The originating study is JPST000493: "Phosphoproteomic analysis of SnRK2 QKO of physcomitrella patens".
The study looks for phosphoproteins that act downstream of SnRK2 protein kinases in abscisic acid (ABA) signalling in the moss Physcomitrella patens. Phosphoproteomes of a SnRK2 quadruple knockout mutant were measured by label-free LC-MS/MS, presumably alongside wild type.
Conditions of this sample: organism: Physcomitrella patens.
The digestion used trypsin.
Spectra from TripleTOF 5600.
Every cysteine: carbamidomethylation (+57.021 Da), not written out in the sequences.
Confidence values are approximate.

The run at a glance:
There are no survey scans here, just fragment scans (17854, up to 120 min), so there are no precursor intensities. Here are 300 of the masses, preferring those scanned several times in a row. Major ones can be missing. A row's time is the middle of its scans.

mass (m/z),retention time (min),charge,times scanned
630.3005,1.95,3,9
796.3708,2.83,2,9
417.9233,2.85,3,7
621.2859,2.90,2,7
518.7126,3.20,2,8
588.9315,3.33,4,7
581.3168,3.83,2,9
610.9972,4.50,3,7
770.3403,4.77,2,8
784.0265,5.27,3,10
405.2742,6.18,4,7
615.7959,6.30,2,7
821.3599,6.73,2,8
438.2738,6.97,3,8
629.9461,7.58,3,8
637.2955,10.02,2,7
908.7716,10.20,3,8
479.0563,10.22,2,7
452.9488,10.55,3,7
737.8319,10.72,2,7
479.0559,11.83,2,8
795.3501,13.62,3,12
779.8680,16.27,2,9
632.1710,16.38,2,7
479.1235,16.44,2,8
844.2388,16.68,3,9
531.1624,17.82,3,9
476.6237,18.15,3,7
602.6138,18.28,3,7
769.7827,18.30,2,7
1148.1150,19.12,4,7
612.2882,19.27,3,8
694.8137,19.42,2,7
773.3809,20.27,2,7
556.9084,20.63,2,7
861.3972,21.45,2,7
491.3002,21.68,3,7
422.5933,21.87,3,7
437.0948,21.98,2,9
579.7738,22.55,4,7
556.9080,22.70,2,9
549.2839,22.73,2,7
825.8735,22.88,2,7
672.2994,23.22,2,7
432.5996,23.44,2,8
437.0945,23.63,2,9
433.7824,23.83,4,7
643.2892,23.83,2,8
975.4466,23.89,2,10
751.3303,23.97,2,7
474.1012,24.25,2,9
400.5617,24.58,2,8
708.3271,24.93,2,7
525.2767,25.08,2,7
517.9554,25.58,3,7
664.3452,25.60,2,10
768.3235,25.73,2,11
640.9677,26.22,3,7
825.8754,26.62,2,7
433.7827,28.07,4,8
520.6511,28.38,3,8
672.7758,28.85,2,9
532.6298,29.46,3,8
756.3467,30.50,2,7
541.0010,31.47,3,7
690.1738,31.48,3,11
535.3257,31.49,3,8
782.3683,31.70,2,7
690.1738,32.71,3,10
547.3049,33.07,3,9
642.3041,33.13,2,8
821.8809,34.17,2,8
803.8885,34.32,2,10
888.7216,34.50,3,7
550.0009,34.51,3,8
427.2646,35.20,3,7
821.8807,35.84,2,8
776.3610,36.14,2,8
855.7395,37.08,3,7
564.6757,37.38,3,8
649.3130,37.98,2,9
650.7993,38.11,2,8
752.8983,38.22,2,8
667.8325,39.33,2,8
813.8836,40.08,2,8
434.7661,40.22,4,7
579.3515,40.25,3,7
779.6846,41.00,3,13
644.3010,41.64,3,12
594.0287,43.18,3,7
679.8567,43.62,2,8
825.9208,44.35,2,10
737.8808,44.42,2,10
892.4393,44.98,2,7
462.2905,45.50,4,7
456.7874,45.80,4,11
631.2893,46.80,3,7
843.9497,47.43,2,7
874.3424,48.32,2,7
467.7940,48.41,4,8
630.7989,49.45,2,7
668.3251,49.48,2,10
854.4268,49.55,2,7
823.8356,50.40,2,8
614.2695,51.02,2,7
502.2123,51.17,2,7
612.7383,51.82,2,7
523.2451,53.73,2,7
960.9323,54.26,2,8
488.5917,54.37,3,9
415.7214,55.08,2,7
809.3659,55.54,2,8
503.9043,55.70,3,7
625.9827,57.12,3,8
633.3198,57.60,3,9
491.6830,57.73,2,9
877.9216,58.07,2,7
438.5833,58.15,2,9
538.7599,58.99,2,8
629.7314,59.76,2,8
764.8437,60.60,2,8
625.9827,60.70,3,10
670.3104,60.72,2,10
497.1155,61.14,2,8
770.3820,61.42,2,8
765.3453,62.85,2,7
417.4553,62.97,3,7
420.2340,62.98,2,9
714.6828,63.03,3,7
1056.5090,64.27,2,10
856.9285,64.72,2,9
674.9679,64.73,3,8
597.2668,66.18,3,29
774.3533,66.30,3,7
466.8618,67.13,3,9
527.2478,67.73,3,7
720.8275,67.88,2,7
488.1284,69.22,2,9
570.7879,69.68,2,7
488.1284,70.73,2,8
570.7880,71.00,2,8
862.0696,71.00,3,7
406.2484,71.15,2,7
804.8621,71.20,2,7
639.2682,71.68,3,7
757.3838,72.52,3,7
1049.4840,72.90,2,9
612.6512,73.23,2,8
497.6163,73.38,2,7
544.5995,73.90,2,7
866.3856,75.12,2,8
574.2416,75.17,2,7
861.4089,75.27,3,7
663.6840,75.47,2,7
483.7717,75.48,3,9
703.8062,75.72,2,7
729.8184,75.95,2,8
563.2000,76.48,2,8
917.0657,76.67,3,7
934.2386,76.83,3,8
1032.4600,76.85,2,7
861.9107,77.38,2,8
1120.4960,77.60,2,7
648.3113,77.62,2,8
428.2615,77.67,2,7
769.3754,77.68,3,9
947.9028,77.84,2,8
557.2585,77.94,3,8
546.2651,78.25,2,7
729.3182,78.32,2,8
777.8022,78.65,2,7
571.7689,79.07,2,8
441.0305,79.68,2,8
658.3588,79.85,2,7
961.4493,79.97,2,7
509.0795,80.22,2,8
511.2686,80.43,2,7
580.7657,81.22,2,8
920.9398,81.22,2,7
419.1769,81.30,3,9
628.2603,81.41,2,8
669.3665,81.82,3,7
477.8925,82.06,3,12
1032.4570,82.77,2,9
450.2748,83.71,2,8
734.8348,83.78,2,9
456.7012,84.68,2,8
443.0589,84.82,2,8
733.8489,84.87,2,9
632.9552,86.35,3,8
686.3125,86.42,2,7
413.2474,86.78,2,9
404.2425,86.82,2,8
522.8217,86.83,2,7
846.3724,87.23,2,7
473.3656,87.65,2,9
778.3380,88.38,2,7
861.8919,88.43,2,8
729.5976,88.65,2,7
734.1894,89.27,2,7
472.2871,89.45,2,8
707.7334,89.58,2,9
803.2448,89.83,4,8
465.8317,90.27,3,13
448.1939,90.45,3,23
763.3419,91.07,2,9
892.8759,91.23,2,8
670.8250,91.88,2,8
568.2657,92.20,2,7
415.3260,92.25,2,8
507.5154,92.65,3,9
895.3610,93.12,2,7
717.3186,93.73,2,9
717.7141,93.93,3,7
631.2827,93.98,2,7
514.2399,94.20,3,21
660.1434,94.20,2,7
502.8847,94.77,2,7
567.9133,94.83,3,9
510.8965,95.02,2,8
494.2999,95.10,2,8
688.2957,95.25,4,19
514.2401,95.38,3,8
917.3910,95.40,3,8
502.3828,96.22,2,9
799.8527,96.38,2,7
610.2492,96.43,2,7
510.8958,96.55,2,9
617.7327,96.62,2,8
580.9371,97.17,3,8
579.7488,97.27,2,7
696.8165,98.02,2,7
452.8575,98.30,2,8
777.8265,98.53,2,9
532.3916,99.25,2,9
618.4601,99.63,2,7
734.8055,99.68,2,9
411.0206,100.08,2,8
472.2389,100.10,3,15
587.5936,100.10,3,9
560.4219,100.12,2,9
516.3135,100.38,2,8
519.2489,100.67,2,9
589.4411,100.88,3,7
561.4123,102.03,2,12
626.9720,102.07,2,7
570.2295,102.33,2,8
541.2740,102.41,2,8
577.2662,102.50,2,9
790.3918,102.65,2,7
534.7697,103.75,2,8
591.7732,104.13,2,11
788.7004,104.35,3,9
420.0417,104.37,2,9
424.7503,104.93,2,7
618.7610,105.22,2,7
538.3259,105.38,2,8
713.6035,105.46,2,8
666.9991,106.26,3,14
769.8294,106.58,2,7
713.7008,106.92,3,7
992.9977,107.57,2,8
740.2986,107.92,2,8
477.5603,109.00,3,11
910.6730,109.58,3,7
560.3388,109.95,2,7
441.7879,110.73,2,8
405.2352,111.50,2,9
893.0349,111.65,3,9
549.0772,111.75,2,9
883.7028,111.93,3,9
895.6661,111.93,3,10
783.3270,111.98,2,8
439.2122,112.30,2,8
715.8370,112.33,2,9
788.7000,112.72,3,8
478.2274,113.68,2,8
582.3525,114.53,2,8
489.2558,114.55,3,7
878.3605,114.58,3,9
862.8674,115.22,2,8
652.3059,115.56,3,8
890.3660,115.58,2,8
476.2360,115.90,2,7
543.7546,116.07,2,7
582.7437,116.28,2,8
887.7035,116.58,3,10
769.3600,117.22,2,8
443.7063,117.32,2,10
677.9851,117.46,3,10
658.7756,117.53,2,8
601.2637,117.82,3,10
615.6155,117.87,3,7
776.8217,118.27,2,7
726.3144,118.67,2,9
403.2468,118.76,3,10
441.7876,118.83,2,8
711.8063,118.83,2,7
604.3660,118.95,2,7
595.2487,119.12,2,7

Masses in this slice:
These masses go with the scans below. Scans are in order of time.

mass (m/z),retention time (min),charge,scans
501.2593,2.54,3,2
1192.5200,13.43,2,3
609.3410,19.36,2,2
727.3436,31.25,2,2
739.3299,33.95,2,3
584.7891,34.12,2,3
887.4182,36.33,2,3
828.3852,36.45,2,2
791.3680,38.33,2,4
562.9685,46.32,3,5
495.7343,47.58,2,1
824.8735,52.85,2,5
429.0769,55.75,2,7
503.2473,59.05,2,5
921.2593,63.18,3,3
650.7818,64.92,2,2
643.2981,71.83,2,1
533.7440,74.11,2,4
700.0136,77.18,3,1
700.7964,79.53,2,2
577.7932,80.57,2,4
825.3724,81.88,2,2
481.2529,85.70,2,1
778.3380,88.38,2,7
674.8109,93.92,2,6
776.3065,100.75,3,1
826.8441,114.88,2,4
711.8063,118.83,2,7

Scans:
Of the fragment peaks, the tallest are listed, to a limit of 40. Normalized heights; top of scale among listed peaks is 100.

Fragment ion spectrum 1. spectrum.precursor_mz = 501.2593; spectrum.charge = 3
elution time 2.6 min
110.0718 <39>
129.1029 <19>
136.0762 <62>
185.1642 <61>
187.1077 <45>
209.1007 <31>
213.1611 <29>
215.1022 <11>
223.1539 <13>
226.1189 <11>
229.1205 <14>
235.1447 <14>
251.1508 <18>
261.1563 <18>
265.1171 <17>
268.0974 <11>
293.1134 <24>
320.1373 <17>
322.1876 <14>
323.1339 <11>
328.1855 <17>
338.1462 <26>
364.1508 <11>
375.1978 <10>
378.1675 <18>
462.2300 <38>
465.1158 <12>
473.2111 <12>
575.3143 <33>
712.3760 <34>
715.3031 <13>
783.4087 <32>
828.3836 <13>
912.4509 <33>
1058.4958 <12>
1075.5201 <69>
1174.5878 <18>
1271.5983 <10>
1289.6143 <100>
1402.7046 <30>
Likeliest peptide: VLDVYEAHLSNNK - almost certain
Annotated peaks:
* 110.07 = Imm-H
* 129.10 = y1-H2O
* 136.08 = Imm-Y
* 185.16 = a2
* 187.11 = internal DV-CO
* 213.16 = b2
* 215.10 = internal DV
* 223.15 = internal HL-CO
* 229.12 = internal LD
* 251.15 = internal HL
* 261.16 = y2
* 265.12 = internal YE-CO
* 293.11 = internal YE
* 320.14 = internal EAH-H2O
* 322.19 = internal AHL
* 328.19 = b3
* 338.15 = internal EAH
* 364.15 = internal YEA
* 375.20 = y3
* 378.17 = internal DVY
* 462.23 = y4
* 575.31 = y5
* 712.38 = y6
* 783.41 = y7
* 912.45 = y8
* 1058.50 = y9-NH3
* 1075.52 = y9
* 1174.59 = y10
* 1271.60 = y11-H2O
* 1289.61 = y11
* 1402.70 = y12

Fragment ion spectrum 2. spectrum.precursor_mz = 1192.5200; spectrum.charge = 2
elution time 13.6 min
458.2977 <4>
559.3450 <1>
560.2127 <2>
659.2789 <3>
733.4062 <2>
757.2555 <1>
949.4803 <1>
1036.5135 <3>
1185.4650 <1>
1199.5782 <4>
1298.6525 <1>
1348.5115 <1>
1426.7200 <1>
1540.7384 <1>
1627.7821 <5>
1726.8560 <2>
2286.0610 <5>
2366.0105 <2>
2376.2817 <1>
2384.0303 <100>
Likeliest peptide: S[Phospho]QSM[Oxidation]GAVSNQVYSSESSTPTLK - about even; else SQS[Phospho]M[Oxidation]GAVSNQVYSSESSTPTLK - about even
Annotated peaks under the best match:
* 458.30 = y4
* 559.35 = y5
* 560.21 = b6-H3PO4
* 659.28 = b7-H3PO4
* 733.41 = y7
* 757.26 = b7
* 949.48 = y9
* 1036.51 = y10
* 1185.47 = b11
* 1199.58 = y11
* 1298.65 = y12
* 1348.51 = b12
* 1426.72 = y13
* 1540.74 = y14
* 1627.78 = y15
* 1726.86 = y16
* 2384.03 = parent

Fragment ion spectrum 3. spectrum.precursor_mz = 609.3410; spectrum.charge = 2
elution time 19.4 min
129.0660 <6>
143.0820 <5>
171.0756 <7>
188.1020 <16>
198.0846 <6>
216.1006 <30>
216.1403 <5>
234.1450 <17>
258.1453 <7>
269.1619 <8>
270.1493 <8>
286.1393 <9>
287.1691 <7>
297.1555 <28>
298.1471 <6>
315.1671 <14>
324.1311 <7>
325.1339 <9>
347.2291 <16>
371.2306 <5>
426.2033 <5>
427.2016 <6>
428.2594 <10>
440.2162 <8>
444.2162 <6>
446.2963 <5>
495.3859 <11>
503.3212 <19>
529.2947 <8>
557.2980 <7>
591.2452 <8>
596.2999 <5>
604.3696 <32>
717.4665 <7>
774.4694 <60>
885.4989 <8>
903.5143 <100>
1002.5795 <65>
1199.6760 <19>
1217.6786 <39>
Likeliest peptide: NTVEGITGVISK - almost certain
Annotated peaks:
* 188.10 = a2
* 198.08 = b2-H2O
* 216.10 = b2
* 234.15 = y2
* 258.15 = internal TGV
* 286.14 = internal VEG
* 287.17 = a3
* 297.16 = b3-H2O
* 315.17 = b3
* 347.23 = y3
* 371.23 = internal ITGV
* 426.20 = b4-H2O
* 444.22 = b4
* 446.30 = y4
* 503.32 = y5
* 596.30 = b6-H2O
* 604.37 = y6
* 774.47 = y8
* 885.50 = y9-H2O
* 903.51 = y9
* 1002.58 = y10
* 1217.68 = parent

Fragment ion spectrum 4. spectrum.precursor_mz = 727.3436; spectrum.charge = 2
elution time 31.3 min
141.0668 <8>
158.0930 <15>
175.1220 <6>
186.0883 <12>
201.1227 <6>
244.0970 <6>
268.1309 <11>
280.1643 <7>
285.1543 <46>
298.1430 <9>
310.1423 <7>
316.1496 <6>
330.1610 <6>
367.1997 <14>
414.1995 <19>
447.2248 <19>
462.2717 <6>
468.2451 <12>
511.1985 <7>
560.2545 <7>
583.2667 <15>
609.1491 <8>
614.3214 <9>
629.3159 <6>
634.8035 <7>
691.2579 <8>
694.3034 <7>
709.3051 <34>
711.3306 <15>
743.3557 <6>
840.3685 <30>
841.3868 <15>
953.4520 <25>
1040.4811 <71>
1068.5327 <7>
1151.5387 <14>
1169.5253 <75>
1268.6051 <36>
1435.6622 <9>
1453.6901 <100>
Likeliest peptide: NAVESLEQDTGYK - almost certain
Annotated peaks:
* 158.09 = a2
* 186.09 = b2
* 201.12 = internal SL
* 268.13 = b3-NH3
* 285.15 = b3
* 316.15 = internal VES
* 367.20 = y3
* 414.20 = b4
* 468.25 = y4
* 583.27 = y5
* 614.32 = b6
* 634.80 = y11²⁺
* 694.30 = y6-NH3
* 711.33 = y6
* 743.36 = b7
* 840.37 = y7
* 953.45 = y8
* 1040.48 = y9
* 1151.54 = y10-H2O
* 1169.53 = y10
* 1268.61 = y11

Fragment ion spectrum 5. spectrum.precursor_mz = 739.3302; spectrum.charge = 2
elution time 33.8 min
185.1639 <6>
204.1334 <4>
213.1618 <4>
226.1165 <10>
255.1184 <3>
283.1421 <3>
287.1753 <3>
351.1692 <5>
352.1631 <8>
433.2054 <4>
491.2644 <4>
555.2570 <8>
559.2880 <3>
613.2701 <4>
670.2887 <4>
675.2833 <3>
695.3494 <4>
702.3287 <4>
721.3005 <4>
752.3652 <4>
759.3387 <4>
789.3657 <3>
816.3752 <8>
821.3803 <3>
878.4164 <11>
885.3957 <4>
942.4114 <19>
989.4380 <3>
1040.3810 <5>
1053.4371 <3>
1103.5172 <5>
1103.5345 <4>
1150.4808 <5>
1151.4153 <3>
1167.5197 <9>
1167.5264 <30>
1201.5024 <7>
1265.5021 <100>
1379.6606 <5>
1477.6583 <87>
Likeliest peptide: VLPQGS[Phospho]GGFGFM[Oxidation]GK - almost certain
Annotated peaks:
* 185.16 = a2
* 204.13 = y2
* 213.16 = b2
* 226.12 = internal PQ
* 283.14 = internal PQG
* 351.17 = y3
* 352.16 = internal FGF
* 491.26 = y5-CH4SO
* 555.26 = y5
* 695.35 = y7-CH4SO
* 702.33 = y6
* 759.34 = y7
* 816.38 = y8
* 885.40 = y9-H3PO4
* 942.41 = y10-H3PO4
* 1040.38 = y10
* 1151.42 = y11-NH3
* 1167.53 = y12-H3PO4
* 1201.50 = y12-CH4SO
* 1265.50 = y12
* 1477.66 = parent

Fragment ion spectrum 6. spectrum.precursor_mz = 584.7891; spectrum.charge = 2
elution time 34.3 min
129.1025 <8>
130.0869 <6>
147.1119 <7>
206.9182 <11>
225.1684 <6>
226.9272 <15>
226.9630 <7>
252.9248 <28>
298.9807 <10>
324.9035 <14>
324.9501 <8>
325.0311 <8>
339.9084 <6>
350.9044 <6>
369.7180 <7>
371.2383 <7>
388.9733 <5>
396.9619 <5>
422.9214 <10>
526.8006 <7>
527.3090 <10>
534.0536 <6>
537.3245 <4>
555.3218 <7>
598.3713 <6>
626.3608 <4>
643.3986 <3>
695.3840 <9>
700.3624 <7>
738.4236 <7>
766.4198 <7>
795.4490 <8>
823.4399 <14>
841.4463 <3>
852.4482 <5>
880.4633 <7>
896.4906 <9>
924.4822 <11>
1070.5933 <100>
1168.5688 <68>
Likeliest peptide: RLTPSAS[Phospho]AGTK - highly likely
Annotated peaks:
* 129.10 = y1-H2O
* 130.09 = y1-NH3
* 147.11 = y1
* 371.24 = b3
* 537.32 = b5-H2O
* 555.32 = b5
* 598.37 = a6
* 626.36 = b6
* 695.38 = b7-H3PO4
* 700.36 = y8-H3PO4
* 766.42 = b8-H3PO4
* 823.44 = b9-H3PO4
* 924.48 = b10-H3PO4
* 1168.57 = parent

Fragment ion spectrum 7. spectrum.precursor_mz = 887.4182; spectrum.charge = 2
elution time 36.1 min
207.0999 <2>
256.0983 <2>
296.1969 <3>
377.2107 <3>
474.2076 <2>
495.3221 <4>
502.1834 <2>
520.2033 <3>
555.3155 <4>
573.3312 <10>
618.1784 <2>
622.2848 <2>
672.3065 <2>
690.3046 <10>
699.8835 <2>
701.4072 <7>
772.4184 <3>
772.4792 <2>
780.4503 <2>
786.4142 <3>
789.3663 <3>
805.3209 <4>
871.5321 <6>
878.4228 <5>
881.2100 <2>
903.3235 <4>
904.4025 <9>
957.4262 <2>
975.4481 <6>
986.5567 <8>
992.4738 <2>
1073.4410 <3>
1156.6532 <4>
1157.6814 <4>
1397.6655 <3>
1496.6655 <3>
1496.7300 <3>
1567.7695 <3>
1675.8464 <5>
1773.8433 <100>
Likeliest peptide: T[Phospho]YSGEGLDVAKPVVATS - about even; else TYS[Phospho]GEGLDVAKPVVATS - about even
Annotated peaks under the best match:
* 207.10 = y2
* 377.21 = y4
* 520.20 = b5-H3PO4
* 555.32 = y6-H2O
* 573.33 = y6
* 618.18 = b5
* 690.30 = b7-H3PO4
* 699.88 = b14-H3PO4²⁺
* 701.41 = y7
* 772.48 = y8
* 805.32 = b8-H3PO4
* 871.53 = y9
* 878.42 = parent-H2O²⁺
* 903.32 = b8
* 904.40 = b9-H3PO4
* 975.45 = b10-H3PO4
* 986.56 = y10
* 1073.44 = b10
* 1156.65 = y12
* 1397.67 = b13
* 1496.73 = b14
* 1567.77 = b15
* 1773.84 = parent

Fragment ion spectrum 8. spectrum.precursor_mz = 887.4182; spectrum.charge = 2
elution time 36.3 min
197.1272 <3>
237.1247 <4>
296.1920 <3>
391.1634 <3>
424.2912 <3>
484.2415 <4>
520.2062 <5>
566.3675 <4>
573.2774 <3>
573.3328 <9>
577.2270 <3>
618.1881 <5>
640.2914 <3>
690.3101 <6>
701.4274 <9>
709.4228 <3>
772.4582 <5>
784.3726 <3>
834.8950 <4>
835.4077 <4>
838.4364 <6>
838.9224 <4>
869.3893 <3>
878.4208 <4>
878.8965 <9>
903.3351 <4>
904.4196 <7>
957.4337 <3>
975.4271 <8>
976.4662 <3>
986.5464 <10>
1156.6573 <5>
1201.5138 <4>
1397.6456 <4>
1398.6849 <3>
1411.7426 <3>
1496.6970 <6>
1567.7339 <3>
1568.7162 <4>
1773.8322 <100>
Likeliest peptide: TYS[Phospho]GEGLDVAKPVVATS - about even; else T[Phospho]YSGEGLDVAKPVVATS - about even
Annotated peaks under the best match:
* 197.13 = internal PV
* 237.12 = a2
* 391.16 = b4-H3PO4
* 424.29 = internal KPVV
* 520.21 = b5-H3PO4
* 573.33 = y6
* 577.23 = b6-H3PO4
* 618.19 = b5
* 690.31 = b7-H3PO4
* 701.43 = y7
* 772.46 = y8
* 784.37 = b15²⁺
* 834.90 = b16²⁺
* 838.44 = parent-H3PO4²⁺
* 878.42 = parent-H2O²⁺
* 878.90 = parent-NH3²⁺
* 904.42 = b9-H3PO4
* 975.43 = b10-H3PO4
* 986.55 = y10
* 1156.66 = y12
* 1201.51 = b11
* 1397.65 = b13
* 1411.74 = y15-H3PO4
* 1496.70 = b14
* 1567.73 = b15
* 1773.83 = parent

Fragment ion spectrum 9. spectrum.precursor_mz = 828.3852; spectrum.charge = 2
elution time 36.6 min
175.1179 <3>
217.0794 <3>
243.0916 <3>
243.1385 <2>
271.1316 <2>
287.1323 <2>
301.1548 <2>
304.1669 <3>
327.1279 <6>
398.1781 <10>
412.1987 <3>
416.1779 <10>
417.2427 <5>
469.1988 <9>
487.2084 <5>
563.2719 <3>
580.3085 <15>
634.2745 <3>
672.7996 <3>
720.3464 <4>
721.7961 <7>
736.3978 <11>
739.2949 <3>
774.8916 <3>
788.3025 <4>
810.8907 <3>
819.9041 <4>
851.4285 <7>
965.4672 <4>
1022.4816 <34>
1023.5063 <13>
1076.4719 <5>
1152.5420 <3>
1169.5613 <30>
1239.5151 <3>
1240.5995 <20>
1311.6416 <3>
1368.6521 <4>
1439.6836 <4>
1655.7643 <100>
Likeliest peptide: SEAGAAFGNDGVYLER - almost certain
Annotated peaks:
* 175.12 = y1
* 217.08 = b2
* 287.13 = y2-NH3
* 304.17 = y2
* 327.13 = b4-H2O
* 416.18 = b5
* 417.24 = y3
* 469.20 = b6-H2O
* 487.21 = b6
* 563.27 = y4-NH3
* 580.31 = y4
* 634.27 = b7
* 720.35 = y14²⁺
* 736.40 = y6
* 851.43 = y7
* 965.47 = y8
* 1022.48 = y9
* 1076.47 = b12
* 1152.54 = y10-NH3
* 1169.56 = y10
* 1239.52 = b13
* 1240.60 = y11
* 1311.64 = y12
* 1368.65 = y13
* 1439.68 = y14
* 1655.76 = parent

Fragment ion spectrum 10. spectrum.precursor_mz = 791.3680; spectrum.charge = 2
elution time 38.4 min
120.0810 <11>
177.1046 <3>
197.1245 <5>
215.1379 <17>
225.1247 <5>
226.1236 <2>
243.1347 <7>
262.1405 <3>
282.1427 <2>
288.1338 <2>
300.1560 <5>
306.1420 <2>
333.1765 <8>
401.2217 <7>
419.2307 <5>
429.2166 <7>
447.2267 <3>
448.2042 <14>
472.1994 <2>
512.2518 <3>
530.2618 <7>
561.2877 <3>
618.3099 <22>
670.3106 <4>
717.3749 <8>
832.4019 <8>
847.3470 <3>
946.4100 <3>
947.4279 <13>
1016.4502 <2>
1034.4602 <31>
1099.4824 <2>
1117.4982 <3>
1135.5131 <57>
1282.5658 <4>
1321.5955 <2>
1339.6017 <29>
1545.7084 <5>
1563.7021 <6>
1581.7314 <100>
Likeliest peptide: EIGFTSDDVGLDADK - almost certain
Annotated peaks:
* 120.08 = Imm-F
* 215.14 = a2
* 225.12 = b2-H2O
* 243.13 = b2
* 262.14 = y2
* 282.14 = b3-H2O
* 300.16 = b3
* 333.18 = y3
* 419.23 = a4
* 429.22 = b4-H2O
* 447.23 = b4
* 448.20 = y4
* 530.26 = b5-H2O
* 561.29 = y5
* 618.31 = y6
* 670.31 = y13²⁺
* 717.37 = y7
* 832.40 = y8
* 847.35 = b8-H2O
* 946.41 = b9-H2O
* 947.43 = y9
* 1016.45 = y10-H2O
* 1034.46 = y10
* 1117.50 = y11-H2O
* 1135.51 = y11
* 1282.57 = y12
* 1321.60 = y13-H2O
* 1339.60 = y13
* 1581.73 = parent

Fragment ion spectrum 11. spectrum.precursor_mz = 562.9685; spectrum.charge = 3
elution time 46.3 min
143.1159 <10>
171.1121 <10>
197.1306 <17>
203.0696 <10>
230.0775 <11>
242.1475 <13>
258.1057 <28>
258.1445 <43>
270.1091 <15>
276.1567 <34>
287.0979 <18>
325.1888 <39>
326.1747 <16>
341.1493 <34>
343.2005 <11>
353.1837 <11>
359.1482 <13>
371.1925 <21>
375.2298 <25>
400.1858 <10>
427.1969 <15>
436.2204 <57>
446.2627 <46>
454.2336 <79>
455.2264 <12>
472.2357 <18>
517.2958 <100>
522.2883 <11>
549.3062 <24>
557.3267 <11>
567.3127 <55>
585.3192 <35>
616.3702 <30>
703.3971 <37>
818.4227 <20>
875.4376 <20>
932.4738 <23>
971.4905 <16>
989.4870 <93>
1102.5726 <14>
Likeliest peptide: EGAITIIGGGDSVAAVEK - almost certain
Annotated peaks:
* 143.12 = internal IG-CO
* 171.11 = internal IG
* 230.08 = internal GGD
* 242.15 = internal GAI
* 258.11 = b3
* 258.14 = y2-H2O
* 276.16 = y2
* 287.10 = internal GGGD
* 343.20 = y7-H2O²⁺
* 353.18 = b4-H2O
* 371.19 = b4
* 375.23 = y3
* 446.26 = y4
* 454.23 = b5-H2O
* 472.24 = b5
* 517.30 = y5
* 557.33 = a6
* 567.31 = b6-H2O
* 585.32 = b6
* 616.37 = y6
* 703.40 = y7
* 818.42 = y8
* 875.44 = y9
* 932.47 = y10
* 971.49 = y11-H2O
* 989.49 = y11
* 1102.57 = y12

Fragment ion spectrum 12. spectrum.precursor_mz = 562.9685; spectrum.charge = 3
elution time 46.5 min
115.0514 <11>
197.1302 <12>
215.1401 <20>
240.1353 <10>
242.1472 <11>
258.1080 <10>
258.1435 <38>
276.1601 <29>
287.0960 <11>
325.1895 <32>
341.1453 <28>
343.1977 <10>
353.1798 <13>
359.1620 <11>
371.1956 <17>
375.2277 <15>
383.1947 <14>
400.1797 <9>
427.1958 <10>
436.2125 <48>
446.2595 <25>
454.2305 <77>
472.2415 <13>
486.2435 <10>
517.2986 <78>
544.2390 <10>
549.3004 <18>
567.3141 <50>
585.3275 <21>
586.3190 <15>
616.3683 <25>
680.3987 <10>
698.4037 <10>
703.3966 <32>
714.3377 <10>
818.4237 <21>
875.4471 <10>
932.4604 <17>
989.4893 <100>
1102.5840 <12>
Same precursor as scan 11 and at about the same time. Recurring here: scan 11's y5, y6, y7, y8, y9, y10, y11 and y12.
Likeliest peptide: EGAITIIGGGDSVAAVEK - almost certain
Annotated peaks:
* 115.05 = internal GG
* 197.13 = internal IT-H2O
* 215.14 = internal IT
* 258.11 = b3
* 258.14 = y2-H2O
* 276.16 = y2
* 343.20 = y7-H2O²⁺
* 353.18 = b4-H2O
* 371.20 = b4
* 375.23 = y3
* 446.26 = y4
* 454.23 = b5-H2O
* 472.24 = b5
* 486.24 = y11-H2O²⁺
* 517.30 = y5
* 567.31 = b6-H2O
* 585.33 = b6
* 616.37 = y6
* 680.40 = b7-H2O
* 698.40 = b7
* 703.40 = y7
* 818.42 = y8
* 875.45 = y9
* 932.46 = y10
* 989.49 = y11
* 1102.58 = y12

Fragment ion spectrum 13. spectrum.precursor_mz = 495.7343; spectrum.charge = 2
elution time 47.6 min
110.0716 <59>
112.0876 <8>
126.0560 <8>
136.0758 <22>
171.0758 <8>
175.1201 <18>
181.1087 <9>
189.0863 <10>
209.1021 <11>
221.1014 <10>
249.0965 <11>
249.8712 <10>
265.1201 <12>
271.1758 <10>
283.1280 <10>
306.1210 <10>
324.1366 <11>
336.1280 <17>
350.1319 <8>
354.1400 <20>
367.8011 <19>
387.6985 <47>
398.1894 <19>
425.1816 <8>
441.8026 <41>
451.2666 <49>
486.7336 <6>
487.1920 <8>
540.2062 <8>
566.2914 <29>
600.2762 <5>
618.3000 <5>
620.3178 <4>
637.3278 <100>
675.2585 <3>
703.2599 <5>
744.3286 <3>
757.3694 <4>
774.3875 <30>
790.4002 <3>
Likeliest peptide: SEHADYLR - almost certain
Annotated peaks:
* 110.07 = Imm-H
* 112.09 = Imm-R-NH3
* 136.08 = Imm-Y
* 175.12 = y1
* 181.11 = internal HA-CO
* 189.09 = a2
* 209.10 = internal HA
* 271.18 = y2-NH3
* 336.13 = b3-H2O
* 350.13 = internal ADY
* 354.14 = b3
* 387.70 = y6²⁺
* 425.18 = b4
* 451.27 = y3
* 486.73 = parent-H2O²⁺
* 487.19 = internal HADY
* 540.21 = b5
* 566.29 = y4
* 637.33 = y5
* 703.26 = b6
* 757.37 = y6-NH3
* 774.39 = y6

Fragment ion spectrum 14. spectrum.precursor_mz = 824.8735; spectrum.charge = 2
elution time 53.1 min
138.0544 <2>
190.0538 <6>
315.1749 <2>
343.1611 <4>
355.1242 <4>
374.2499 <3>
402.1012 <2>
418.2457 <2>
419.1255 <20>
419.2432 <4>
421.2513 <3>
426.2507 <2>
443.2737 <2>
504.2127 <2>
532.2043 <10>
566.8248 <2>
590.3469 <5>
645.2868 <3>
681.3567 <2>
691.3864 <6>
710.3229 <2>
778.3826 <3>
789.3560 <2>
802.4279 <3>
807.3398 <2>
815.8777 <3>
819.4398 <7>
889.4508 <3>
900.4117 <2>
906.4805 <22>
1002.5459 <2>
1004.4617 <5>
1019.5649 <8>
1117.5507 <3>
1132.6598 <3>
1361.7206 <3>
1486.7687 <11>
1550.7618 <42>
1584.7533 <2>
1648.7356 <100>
Likeliest peptide: [Acetyl]-M[Oxidation]NDLLSQTFS[Phospho]ARK - almost certain
Annotated peaks:
* 190.05 = b1
* 343.16 = internal NDL
* 355.12 = b3-CH4SO
* 374.25 = y3
* 402.10 = b3-NH3
* 419.13 = b3
* 443.27 = y4-H3PO4
* 504.21 = a4
* 532.20 = b4
* 566.82 = y10-H3PO4²⁺
* 590.35 = y5-H3PO4
* 645.29 = b5
* 681.36 = y12-H3PO4²⁺
* 691.39 = y6-H3PO4
* 789.36 = y6
* 815.88 = parent-H2O²⁺
* 819.44 = y7-H3PO4
* 900.41 = y7-NH3
* 906.48 = y8-H3PO4
* 1004.46 = y8
* 1019.56 = y9-H3PO4
* 1117.55 = y9
* 1132.66 = y10-H3PO4
* 1361.72 = y12-H3PO4
* 1648.74 = parent

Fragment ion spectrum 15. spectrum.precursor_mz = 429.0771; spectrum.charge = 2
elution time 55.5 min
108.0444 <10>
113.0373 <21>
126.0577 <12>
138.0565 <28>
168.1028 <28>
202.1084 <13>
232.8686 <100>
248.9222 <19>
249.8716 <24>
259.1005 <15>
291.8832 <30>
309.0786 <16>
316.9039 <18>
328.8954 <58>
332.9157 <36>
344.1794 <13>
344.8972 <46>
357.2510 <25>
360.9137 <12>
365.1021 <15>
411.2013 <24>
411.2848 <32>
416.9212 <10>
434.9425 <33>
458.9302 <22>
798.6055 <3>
Likeliest peptide: unassigned

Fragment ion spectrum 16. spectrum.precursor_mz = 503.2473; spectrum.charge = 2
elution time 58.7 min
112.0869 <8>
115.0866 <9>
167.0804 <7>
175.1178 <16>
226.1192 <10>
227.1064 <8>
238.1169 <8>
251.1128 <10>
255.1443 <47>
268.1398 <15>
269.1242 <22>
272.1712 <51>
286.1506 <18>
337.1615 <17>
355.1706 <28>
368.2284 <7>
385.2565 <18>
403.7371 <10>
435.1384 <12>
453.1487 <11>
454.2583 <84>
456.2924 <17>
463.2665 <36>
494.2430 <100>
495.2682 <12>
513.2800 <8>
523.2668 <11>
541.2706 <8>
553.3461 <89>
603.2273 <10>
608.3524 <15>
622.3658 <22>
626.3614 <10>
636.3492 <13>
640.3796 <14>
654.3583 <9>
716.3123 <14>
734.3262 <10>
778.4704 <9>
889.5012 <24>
Likeliest peptide: ERS[Phospho]PALPR - almost certain
Annotated peaks:
* 112.09 = Imm-R-NH3
* 175.12 = y1
* 255.14 = y2-NH3
* 268.14 = b2-H2O
* 269.12 = b2-NH3
* 272.17 = y2
* 286.15 = b2
* 355.17 = b3-H3PO4
* 368.23 = y3-NH3
* 385.26 = y3
* 435.14 = b3-H2O
* 453.15 = b3
* 454.26 = parent-H3PO4²⁺
* 456.29 = y4
* 494.24 = parent-H2O²⁺
* 523.27 = b5-H3PO4
* 553.35 = y5
* 603.23 = b5-H2O
* 622.37 = y6-H3PO4
* 636.35 = b6-H3PO4
* 716.31 = b6-H2O
* 734.33 = b6
* 778.47 = y7-H3PO4

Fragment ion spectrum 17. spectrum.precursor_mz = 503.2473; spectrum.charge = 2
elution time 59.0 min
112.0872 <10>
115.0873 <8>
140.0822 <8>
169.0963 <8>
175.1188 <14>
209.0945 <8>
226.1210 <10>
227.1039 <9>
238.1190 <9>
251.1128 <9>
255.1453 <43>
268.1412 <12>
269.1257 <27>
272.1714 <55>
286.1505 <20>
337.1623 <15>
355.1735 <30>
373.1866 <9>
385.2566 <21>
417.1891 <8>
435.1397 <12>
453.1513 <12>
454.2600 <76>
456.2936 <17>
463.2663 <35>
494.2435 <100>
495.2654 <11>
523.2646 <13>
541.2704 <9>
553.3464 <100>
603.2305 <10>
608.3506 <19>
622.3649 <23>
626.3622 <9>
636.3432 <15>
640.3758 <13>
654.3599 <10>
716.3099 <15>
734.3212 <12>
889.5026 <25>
The same precursor as scan 16 and at about the same time. The peaks in common include that scan's b2, b3, b6, y1, y2, y3, y4 and y5.
Likeliest peptide: ERS[Phospho]PALPR - almost certain
Annotated peaks:
* 112.09 = Imm-R-NH3
* 169.10 = internal PA
* 175.12 = y1
* 255.15 = y2-NH3
* 268.14 = b2-H2O
* 269.13 = b2-NH3
* 272.17 = y2
* 286.15 = b2
* 355.17 = b3-H3PO4
* 385.26 = y3
* 435.14 = b3-H2O
* 453.15 = b3
* 454.26 = parent-H3PO4²⁺
* 456.29 = y4
* 494.24 = parent-H2O²⁺
* 523.26 = b5-H3PO4
* 553.35 = y5
* 603.23 = b5-H2O
* 622.36 = y6-H3PO4
* 636.34 = b6-H3PO4
* 716.31 = b6-H2O
* 734.32 = b6

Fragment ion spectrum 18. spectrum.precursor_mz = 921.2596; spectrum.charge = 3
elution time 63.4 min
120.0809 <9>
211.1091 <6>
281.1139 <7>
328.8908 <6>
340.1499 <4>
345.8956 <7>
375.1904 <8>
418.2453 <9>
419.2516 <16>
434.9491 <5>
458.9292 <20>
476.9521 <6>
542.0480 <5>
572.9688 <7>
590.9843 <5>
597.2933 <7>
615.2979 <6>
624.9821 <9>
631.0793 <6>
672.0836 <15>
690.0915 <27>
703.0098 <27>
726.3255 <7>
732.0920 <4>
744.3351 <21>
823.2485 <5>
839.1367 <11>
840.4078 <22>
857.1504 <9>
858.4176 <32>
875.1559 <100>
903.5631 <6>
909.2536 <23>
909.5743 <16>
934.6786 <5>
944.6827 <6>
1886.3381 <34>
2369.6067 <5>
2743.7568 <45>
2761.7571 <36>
Likeliest peptide: not identified

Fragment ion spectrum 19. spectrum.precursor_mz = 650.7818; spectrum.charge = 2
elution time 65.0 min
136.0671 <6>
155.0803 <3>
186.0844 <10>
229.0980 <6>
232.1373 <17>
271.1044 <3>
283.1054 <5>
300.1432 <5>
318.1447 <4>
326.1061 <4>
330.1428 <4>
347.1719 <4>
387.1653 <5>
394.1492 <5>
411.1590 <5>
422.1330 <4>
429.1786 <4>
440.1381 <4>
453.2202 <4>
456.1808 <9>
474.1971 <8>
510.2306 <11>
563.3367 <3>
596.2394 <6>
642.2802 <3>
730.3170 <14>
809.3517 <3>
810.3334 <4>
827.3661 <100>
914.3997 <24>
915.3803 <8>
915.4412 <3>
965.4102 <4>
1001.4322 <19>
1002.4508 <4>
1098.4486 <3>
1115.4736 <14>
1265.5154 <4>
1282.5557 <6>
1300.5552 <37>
Likeliest peptide: ANNSSPGYYDGR - almost certain
Annotated peaks:
* 155.08 = internal PG
* 186.08 = b2
* 232.14 = y2
* 283.11 = b3-NH3
* 318.14 = internal PGY
* 330.14 = y3-NH3
* 347.17 = y3
* 387.17 = b4
* 456.18 = b5-H2O
* 474.20 = b5
* 510.23 = y4
* 596.24 = internal PGYYD
* 730.32 = y6
* 809.35 = y7-H2O
* 810.33 = y7-NH3
* 827.37 = y7
* 914.40 = y8
* 1001.43 = y9
* 1098.45 = y10-NH3
* 1115.47 = y10
* 1300.56 = parent

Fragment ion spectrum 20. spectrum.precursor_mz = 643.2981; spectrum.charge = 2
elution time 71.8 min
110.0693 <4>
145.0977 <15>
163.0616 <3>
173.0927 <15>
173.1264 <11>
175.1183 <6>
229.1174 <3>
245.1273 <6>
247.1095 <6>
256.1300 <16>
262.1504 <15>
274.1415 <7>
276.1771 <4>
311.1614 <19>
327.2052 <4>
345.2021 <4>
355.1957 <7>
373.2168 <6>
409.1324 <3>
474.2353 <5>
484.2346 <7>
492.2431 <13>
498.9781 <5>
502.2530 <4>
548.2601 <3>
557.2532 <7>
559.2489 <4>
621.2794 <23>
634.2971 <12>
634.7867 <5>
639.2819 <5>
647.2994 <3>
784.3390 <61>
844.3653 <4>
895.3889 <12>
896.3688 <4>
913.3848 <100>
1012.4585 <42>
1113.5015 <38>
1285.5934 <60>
Likeliest peptide: TATVEYETESR - almost certain
Annotated peaks:
* 145.10 = a2
* 173.09 = b2
* 175.12 = y1
* 229.12 = internal VE
* 245.13 = y2-NH3
* 256.13 = b3-H2O
* 262.15 = y2
* 274.14 = b3
* 355.20 = b4-H2O
* 474.24 = y4-H2O
* 484.23 = b5-H2O
* 492.24 = y4
* 502.25 = b5
* 548.26 = y9-H2O²⁺
* 557.25 = y9²⁺
* 621.28 = y5
* 634.30 = parent-H2O²⁺
* 634.79 = parent-NH3²⁺
* 647.30 = b6-H2O
* 784.34 = y6
* 895.39 = b8
* 896.37 = y7-NH3
* 913.38 = y7
* 1012.46 = y8
* 1113.50 = y9
* 1285.59 = parent

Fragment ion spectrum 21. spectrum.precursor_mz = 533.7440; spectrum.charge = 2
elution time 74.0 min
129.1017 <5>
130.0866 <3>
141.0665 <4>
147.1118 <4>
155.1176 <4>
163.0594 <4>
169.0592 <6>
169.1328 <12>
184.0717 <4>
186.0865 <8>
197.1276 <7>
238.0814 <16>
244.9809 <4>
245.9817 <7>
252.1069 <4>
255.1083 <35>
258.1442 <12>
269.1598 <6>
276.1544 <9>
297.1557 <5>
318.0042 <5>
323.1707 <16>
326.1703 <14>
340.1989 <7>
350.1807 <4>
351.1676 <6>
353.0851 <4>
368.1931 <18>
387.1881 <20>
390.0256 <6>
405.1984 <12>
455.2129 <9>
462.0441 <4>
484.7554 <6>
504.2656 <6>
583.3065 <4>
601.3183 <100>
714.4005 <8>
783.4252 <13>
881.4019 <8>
Likeliest peptide: ANS[Phospho]IPVEEK - almost certain
Annotated peaks:
* 129.10 = y1-H2O
* 130.09 = y1-NH3
* 147.11 = y1
* 169.06 = b2-NH3
* 169.13 = internal PV-CO
* 186.09 = b2
* 197.13 = internal PV
* 255.11 = b3-H3PO4
* 258.14 = y2-H2O
* 276.15 = y2
* 326.17 = internal PVE
* 353.09 = b3
* 368.19 = b4-H3PO4
* 387.19 = y3-H2O
* 405.20 = y3
* 455.21 = internal PVEE
* 484.76 = parent-H3PO4²⁺
* 504.27 = y4
* 583.31 = y5-H2O
* 601.32 = y5
* 714.40 = y6
* 783.43 = y7-H3PO4
* 881.40 = y7

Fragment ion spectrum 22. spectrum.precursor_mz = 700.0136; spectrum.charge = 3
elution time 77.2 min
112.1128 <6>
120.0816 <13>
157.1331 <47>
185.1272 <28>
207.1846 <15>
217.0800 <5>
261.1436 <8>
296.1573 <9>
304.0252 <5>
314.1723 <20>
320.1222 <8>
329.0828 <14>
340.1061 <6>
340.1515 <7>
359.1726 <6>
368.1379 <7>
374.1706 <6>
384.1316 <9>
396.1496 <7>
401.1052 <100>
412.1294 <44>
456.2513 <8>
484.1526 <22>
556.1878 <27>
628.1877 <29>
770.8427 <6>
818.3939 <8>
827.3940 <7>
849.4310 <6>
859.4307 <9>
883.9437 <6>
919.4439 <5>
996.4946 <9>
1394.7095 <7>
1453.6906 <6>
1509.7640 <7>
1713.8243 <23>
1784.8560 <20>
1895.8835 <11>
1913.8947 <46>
Likeliest peptide: AIEAGFDGVEIHGAHGYLIE - highly likely
Annotated peaks:
* 120.08 = Imm-F
* 157.13 = a2
* 185.13 = b2
* 261.14 = y2
* 296.16 = b3-H2O
* 314.17 = b3
* 320.12 = internal GFD
* 859.43 = y8
* 919.44 = b18²⁺
* 996.49 = y9
* 1394.71 = y13
* 1713.82 = y16
* 1784.86 = y17
* 1895.88 = y18-H2O
* 1913.89 = y18

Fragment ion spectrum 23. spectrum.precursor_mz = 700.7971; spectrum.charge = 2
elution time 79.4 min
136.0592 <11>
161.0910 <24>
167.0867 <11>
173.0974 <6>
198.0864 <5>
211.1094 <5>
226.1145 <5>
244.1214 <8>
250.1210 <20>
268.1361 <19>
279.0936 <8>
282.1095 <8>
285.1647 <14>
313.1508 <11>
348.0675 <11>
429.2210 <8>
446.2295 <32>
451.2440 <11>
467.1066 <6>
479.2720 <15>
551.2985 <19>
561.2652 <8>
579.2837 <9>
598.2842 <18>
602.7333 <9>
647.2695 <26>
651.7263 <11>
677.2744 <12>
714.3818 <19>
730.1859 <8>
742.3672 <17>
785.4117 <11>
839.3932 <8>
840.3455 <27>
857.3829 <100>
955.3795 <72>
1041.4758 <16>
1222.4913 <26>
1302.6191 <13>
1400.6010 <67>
Likeliest peptide: RQPS[Phospho]GAYDPSTAA - almost certain
Annotated peaks:
* 161.09 = y2
* 268.14 = b2-NH3
* 285.16 = b2
* 446.23 = y5
* 451.24 = b4-H3PO4
* 647.27 = b12-H2O²⁺
* 677.27 = b6
* 742.37 = b7-H3PO4
* 840.35 = b7
* 857.38 = b8-H3PO4
* 955.38 = b8
* 1041.48 = b10-H3PO4
* 1222.49 = b11-H2O

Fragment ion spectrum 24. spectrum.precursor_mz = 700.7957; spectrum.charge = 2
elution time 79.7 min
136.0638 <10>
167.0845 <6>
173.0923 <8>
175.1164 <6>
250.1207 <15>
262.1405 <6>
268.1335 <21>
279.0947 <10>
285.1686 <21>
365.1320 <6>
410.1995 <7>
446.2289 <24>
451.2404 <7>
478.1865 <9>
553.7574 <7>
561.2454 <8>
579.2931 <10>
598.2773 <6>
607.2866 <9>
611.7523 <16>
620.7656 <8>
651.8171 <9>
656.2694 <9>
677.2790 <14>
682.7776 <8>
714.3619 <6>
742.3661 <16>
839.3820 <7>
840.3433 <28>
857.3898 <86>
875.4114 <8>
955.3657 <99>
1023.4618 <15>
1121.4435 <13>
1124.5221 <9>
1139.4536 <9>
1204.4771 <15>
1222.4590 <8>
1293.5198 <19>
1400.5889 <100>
Same precursor as scan 23 and at about the same time. Shared peaks include scan 23's b2, b6, b7, b8 and y5.
Likeliest peptide: RQPS[Phospho]GAYDPSTAA - almost certain
Annotated peaks:
* 173.09 = internal TA
* 262.14 = y3
* 285.17 = b2
* 446.23 = y5
* 451.24 = b4-H3PO4
* 478.19 = b8²⁺
* 561.25 = y6
* 579.29 = b6-H3PO4
* 607.29 = b12-H3PO4²⁺
* 611.75 = b11-H2O²⁺
* 620.77 = b11²⁺
* 651.82 = parent-H3PO4²⁺
* 656.27 = b12²⁺
* 677.28 = b6
* 742.37 = b7-H3PO4
* 840.34 = b7
* 857.39 = b8-H3PO4
* 955.37 = b8
* 1121.44 = b10-H2O
* 1139.45 = b10
* 1293.52 = b12-H2O
* 1400.59 = parent

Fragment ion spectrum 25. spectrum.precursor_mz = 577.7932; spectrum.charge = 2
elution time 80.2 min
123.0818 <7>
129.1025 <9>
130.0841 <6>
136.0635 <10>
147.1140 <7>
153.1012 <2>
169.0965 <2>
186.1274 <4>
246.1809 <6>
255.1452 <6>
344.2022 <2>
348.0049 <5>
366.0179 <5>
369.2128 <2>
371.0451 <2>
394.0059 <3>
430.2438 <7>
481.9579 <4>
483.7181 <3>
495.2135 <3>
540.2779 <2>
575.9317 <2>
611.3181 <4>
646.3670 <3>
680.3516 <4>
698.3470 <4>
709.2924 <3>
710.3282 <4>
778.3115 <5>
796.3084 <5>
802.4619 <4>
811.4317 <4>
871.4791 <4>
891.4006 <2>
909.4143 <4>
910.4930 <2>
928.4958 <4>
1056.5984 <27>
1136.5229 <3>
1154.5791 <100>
Likeliest peptide: KGS[Phospho]GVEASIVK - almost certain
Annotated peaks:
* 129.10 = y1-H2O
* 130.08 = y1-NH3
* 147.11 = y1
* 169.10 = b2-NH3
* 186.13 = b2
* 246.18 = y2
* 255.15 = b3-H3PO4
* 540.28 = b6-H3PO4
* 611.32 = b7-H3PO4
* 646.37 = y6
* 698.35 = b8-H3PO4
* 709.29 = b7
* 778.31 = b8-H2O
* 796.31 = b8
* 802.46 = y8
* 811.43 = b9-H3PO4
* 871.48 = y9-H3PO4
* 891.40 = b9-H2O
* 909.41 = b9
* 910.49 = b10-H3PO4
* 928.50 = y10-H3PO4
* 1154.58 = parent

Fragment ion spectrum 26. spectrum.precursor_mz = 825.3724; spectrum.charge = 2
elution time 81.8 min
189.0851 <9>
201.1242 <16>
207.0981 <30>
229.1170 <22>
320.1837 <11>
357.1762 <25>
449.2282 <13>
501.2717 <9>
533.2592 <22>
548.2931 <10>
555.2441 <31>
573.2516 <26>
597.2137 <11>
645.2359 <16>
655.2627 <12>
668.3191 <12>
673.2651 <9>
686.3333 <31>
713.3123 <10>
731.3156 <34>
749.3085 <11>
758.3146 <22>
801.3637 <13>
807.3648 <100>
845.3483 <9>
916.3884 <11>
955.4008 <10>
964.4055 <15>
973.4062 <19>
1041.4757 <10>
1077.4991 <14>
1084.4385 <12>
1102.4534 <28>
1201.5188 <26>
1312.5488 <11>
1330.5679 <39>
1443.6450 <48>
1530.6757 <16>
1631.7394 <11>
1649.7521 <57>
Likeliest peptide: DLQSEIDDGEVEIST - almost certain
Annotated peaks:
* 189.09 = y2-H2O
* 201.12 = a2
* 207.10 = y2
* 229.12 = b2
* 320.18 = y3
* 357.18 = b3
* 449.23 = y4
* 548.29 = y5
* 555.24 = b5-H2O
* 573.25 = b5
* 668.32 = b6-H2O
* 686.33 = b6
* 801.36 = b7
* 916.39 = b8
* 955.40 = b9-H2O
* 964.41 = y9
* 973.41 = b9
* 1077.50 = y10
* 1084.44 = b10-H2O
* 1102.45 = b10
* 1201.52 = b11
* 1312.55 = b12-H2O
* 1330.57 = b12
* 1443.65 = b13
* 1530.68 = b14

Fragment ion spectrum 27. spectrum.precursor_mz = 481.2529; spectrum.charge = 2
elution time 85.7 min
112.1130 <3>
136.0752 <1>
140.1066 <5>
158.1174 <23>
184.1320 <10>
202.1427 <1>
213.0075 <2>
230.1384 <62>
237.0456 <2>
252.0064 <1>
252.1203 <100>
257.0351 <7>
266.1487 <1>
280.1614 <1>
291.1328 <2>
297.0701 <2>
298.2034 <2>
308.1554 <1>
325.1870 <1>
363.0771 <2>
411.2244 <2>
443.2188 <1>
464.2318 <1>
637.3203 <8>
Likeliest peptide: NPIPETYK - highly likely
Annotated peaks:
* 136.08 = Imm-Y
* 308.16 = b3-NH3
* 325.19 = b3
* 411.22 = y3
* 637.32 = y5

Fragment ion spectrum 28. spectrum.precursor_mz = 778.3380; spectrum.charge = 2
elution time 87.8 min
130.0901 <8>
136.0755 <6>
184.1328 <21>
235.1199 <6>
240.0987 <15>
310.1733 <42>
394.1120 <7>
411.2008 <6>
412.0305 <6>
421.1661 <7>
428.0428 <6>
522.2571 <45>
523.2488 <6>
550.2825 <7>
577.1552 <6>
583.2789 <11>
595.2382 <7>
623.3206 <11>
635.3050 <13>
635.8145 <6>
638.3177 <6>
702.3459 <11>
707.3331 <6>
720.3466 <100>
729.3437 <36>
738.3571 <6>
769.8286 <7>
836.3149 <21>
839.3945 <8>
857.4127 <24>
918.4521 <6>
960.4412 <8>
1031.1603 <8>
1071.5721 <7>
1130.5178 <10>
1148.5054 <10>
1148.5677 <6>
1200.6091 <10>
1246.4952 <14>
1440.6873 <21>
Likeliest peptide: STSET[Phospho]IHPTPDYK - more likely than not; else STS[Phospho]ETIHPTPDYK - less likely
Annotated peaks under the best match:
* 136.08 = Imm-Y
* 235.12 = internal HP
* 310.17 = y2
* 522.26 = y4
* 635.31 = y11-H3PO4²⁺
* 702.35 = y6-H2O
* 720.35 = y6
* 729.34 = parent-H3PO4²⁺
* 769.83 = parent-NH3²⁺
* 836.31 = b7
* 839.39 = y7-H2O
* 857.41 = y7
* 1148.51 = b11-H3PO4
* 1246.50 = b11

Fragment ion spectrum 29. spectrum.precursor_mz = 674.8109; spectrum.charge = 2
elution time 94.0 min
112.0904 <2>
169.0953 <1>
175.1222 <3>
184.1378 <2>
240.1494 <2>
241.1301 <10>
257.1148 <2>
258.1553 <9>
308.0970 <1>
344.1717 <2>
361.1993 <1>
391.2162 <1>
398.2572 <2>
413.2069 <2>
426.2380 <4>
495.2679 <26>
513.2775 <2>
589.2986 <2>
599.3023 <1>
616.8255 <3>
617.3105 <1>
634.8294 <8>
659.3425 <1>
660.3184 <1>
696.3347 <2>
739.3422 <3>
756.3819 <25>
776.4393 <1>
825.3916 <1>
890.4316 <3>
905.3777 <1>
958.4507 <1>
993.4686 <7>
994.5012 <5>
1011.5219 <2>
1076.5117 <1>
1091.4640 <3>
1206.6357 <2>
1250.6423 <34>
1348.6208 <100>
Likeliest peptide: TRPAS[Phospho]PPSNWR - almost certain
Annotated peaks:
* 175.12 = y1
* 240.15 = b2-H2O
* 241.13 = b2-NH3
* 258.16 = b2
* 344.17 = y2-NH3
* 361.20 = y2
* 413.21 = y7-H3PO4²⁺
* 426.24 = b4
* 495.27 = b5-H3PO4
* 739.34 = y6-NH3
* 756.38 = y6
* 825.39 = y7-H3PO4
* 890.43 = b9-H3PO4
* 905.38 = y7-H2O
* 1076.51 = b10-H3PO4
* 1091.46 = y9
* 1348.62 = parent

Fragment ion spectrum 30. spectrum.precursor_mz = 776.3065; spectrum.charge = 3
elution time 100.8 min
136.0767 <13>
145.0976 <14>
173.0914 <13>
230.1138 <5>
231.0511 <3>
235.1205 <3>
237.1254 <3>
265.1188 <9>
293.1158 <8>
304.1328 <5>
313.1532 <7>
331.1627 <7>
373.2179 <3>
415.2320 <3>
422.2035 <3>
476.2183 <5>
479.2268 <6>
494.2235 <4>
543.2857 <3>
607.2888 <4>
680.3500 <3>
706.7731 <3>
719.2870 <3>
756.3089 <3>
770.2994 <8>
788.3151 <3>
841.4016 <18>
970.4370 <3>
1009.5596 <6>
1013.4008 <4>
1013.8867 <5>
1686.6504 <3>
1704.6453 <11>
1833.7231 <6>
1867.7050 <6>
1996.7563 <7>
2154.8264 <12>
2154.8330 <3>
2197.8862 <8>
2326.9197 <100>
Likeliest peptide: KLTGS[Phospho]SES[Phospho]VHQQCGSSEM[Oxidation]AK - less likely; else KLTGSS[Phospho]ES[Phospho]VHQQCGSSEM[Oxidation]AK - less likely; else KLTGS[Phospho]S[Phospho]ESVHQQCGSSEM[Oxidation]AK - less likely; else KLT[Phospho]GSSES[Phospho]VHQQCGSSEM[Oxidation]AK - less likely
Annotated peaks under the best match:
* 476.22 = y4-H2O
* 494.22 = y4
* 770.30 = parent-H2O³⁺
* 788.32 = y14-H3PO4²⁺
* 1013.40 = y9
* 1833.72 = b16
* 2326.92 = parent

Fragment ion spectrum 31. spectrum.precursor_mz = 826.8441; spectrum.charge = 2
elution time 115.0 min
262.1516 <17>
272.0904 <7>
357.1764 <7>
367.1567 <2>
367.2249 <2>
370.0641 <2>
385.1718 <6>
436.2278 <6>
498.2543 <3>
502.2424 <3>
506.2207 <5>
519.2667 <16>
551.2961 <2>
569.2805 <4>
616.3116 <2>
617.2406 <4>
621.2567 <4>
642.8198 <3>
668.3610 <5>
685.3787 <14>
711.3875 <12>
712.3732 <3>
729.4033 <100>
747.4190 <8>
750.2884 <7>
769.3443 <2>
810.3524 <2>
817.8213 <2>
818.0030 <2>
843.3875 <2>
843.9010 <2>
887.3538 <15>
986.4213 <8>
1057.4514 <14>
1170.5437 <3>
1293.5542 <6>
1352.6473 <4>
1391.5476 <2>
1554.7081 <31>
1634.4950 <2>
Likeliest peptide: SDS[Phospho]LLAVHEDEDSR - about even; else S[Phospho]DSLLAVHEDEDSR - less likely
Annotated peaks under the best match:
* 262.15 = y2
* 272.09 = b3-H3PO4
* 370.06 = b3
* 385.17 = b4-H3PO4
* 498.25 = b5-H3PO4
* 506.22 = y4
* 621.26 = y5
* 668.36 = b7-H3PO4
* 750.29 = y6
* 887.35 = y7
* 986.42 = y8
* 1057.45 = y9
* 1170.54 = y10
* 1293.55 = b12-H3PO4
* 1352.65 = y12-H3PO4
* 1391.55 = b12

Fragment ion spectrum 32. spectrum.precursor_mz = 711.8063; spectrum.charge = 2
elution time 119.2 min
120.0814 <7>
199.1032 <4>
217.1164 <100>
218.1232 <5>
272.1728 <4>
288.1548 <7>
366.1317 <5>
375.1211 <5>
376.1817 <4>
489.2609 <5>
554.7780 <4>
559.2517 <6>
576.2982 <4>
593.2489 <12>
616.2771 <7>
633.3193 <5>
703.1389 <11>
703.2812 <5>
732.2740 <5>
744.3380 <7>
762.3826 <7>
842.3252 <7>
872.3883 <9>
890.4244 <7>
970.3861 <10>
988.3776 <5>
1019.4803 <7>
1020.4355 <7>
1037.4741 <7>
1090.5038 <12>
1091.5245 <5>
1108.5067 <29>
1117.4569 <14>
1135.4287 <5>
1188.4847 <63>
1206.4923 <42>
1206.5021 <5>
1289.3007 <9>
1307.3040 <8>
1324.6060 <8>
Likeliest peptide: unknown

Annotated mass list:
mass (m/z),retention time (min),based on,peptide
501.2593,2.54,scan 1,VLDVYEAHLSNNK
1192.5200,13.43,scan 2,S[Phospho]QSM[Oxidation]GAVSNQVYSSESSTPTLK (site uncertain)
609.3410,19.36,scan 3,NTVEGITGVISK
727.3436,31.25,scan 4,NAVESLEQDTGYK
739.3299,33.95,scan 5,VLPQGS[Phospho]GGFGFM[Oxidation]GK
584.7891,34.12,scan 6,RLTPSAS[Phospho]AGTK
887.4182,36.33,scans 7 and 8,TYS[Phospho]GEGLDVAKPVVATS (site uncertain)
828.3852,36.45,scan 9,SEAGAAFGNDGVYLER
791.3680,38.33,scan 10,EIGFTSDDVGLDADK
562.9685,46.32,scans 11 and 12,EGAITIIGGGDSVAAVEK
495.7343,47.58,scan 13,SEHADYLR
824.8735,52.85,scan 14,[Acetyl]-M[Oxidation]NDLLSQTFS[Phospho]ARK
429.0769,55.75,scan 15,unassigned
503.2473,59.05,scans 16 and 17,ERS[Phospho]PALPR
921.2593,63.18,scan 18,unassigned
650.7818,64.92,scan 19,ANNSSPGYYDGR
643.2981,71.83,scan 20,TATVEYETESR
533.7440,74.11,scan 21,ANS[Phospho]IPVEEK
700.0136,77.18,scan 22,AIEAGFDGVEIHGAHGYLIE
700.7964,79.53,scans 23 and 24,RQPS[Phospho]GAYDPSTAA
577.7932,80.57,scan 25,KGS[Phospho]GVEASIVK
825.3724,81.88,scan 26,DLQSEIDDGEVEIST
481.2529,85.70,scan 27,NPIPETYK
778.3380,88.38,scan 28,STSET[Phospho]IHPTPDYK (site uncertain)
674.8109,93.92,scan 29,TRPAS[Phospho]PPSNWR
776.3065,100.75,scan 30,KLTGS[Phospho]SES[Phospho]VHQQCGSSEM[Oxidation]AK (only a guess)
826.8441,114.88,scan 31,SDS[Phospho]LLAVHEDEDSR (site uncertain)
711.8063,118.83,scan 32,unassigned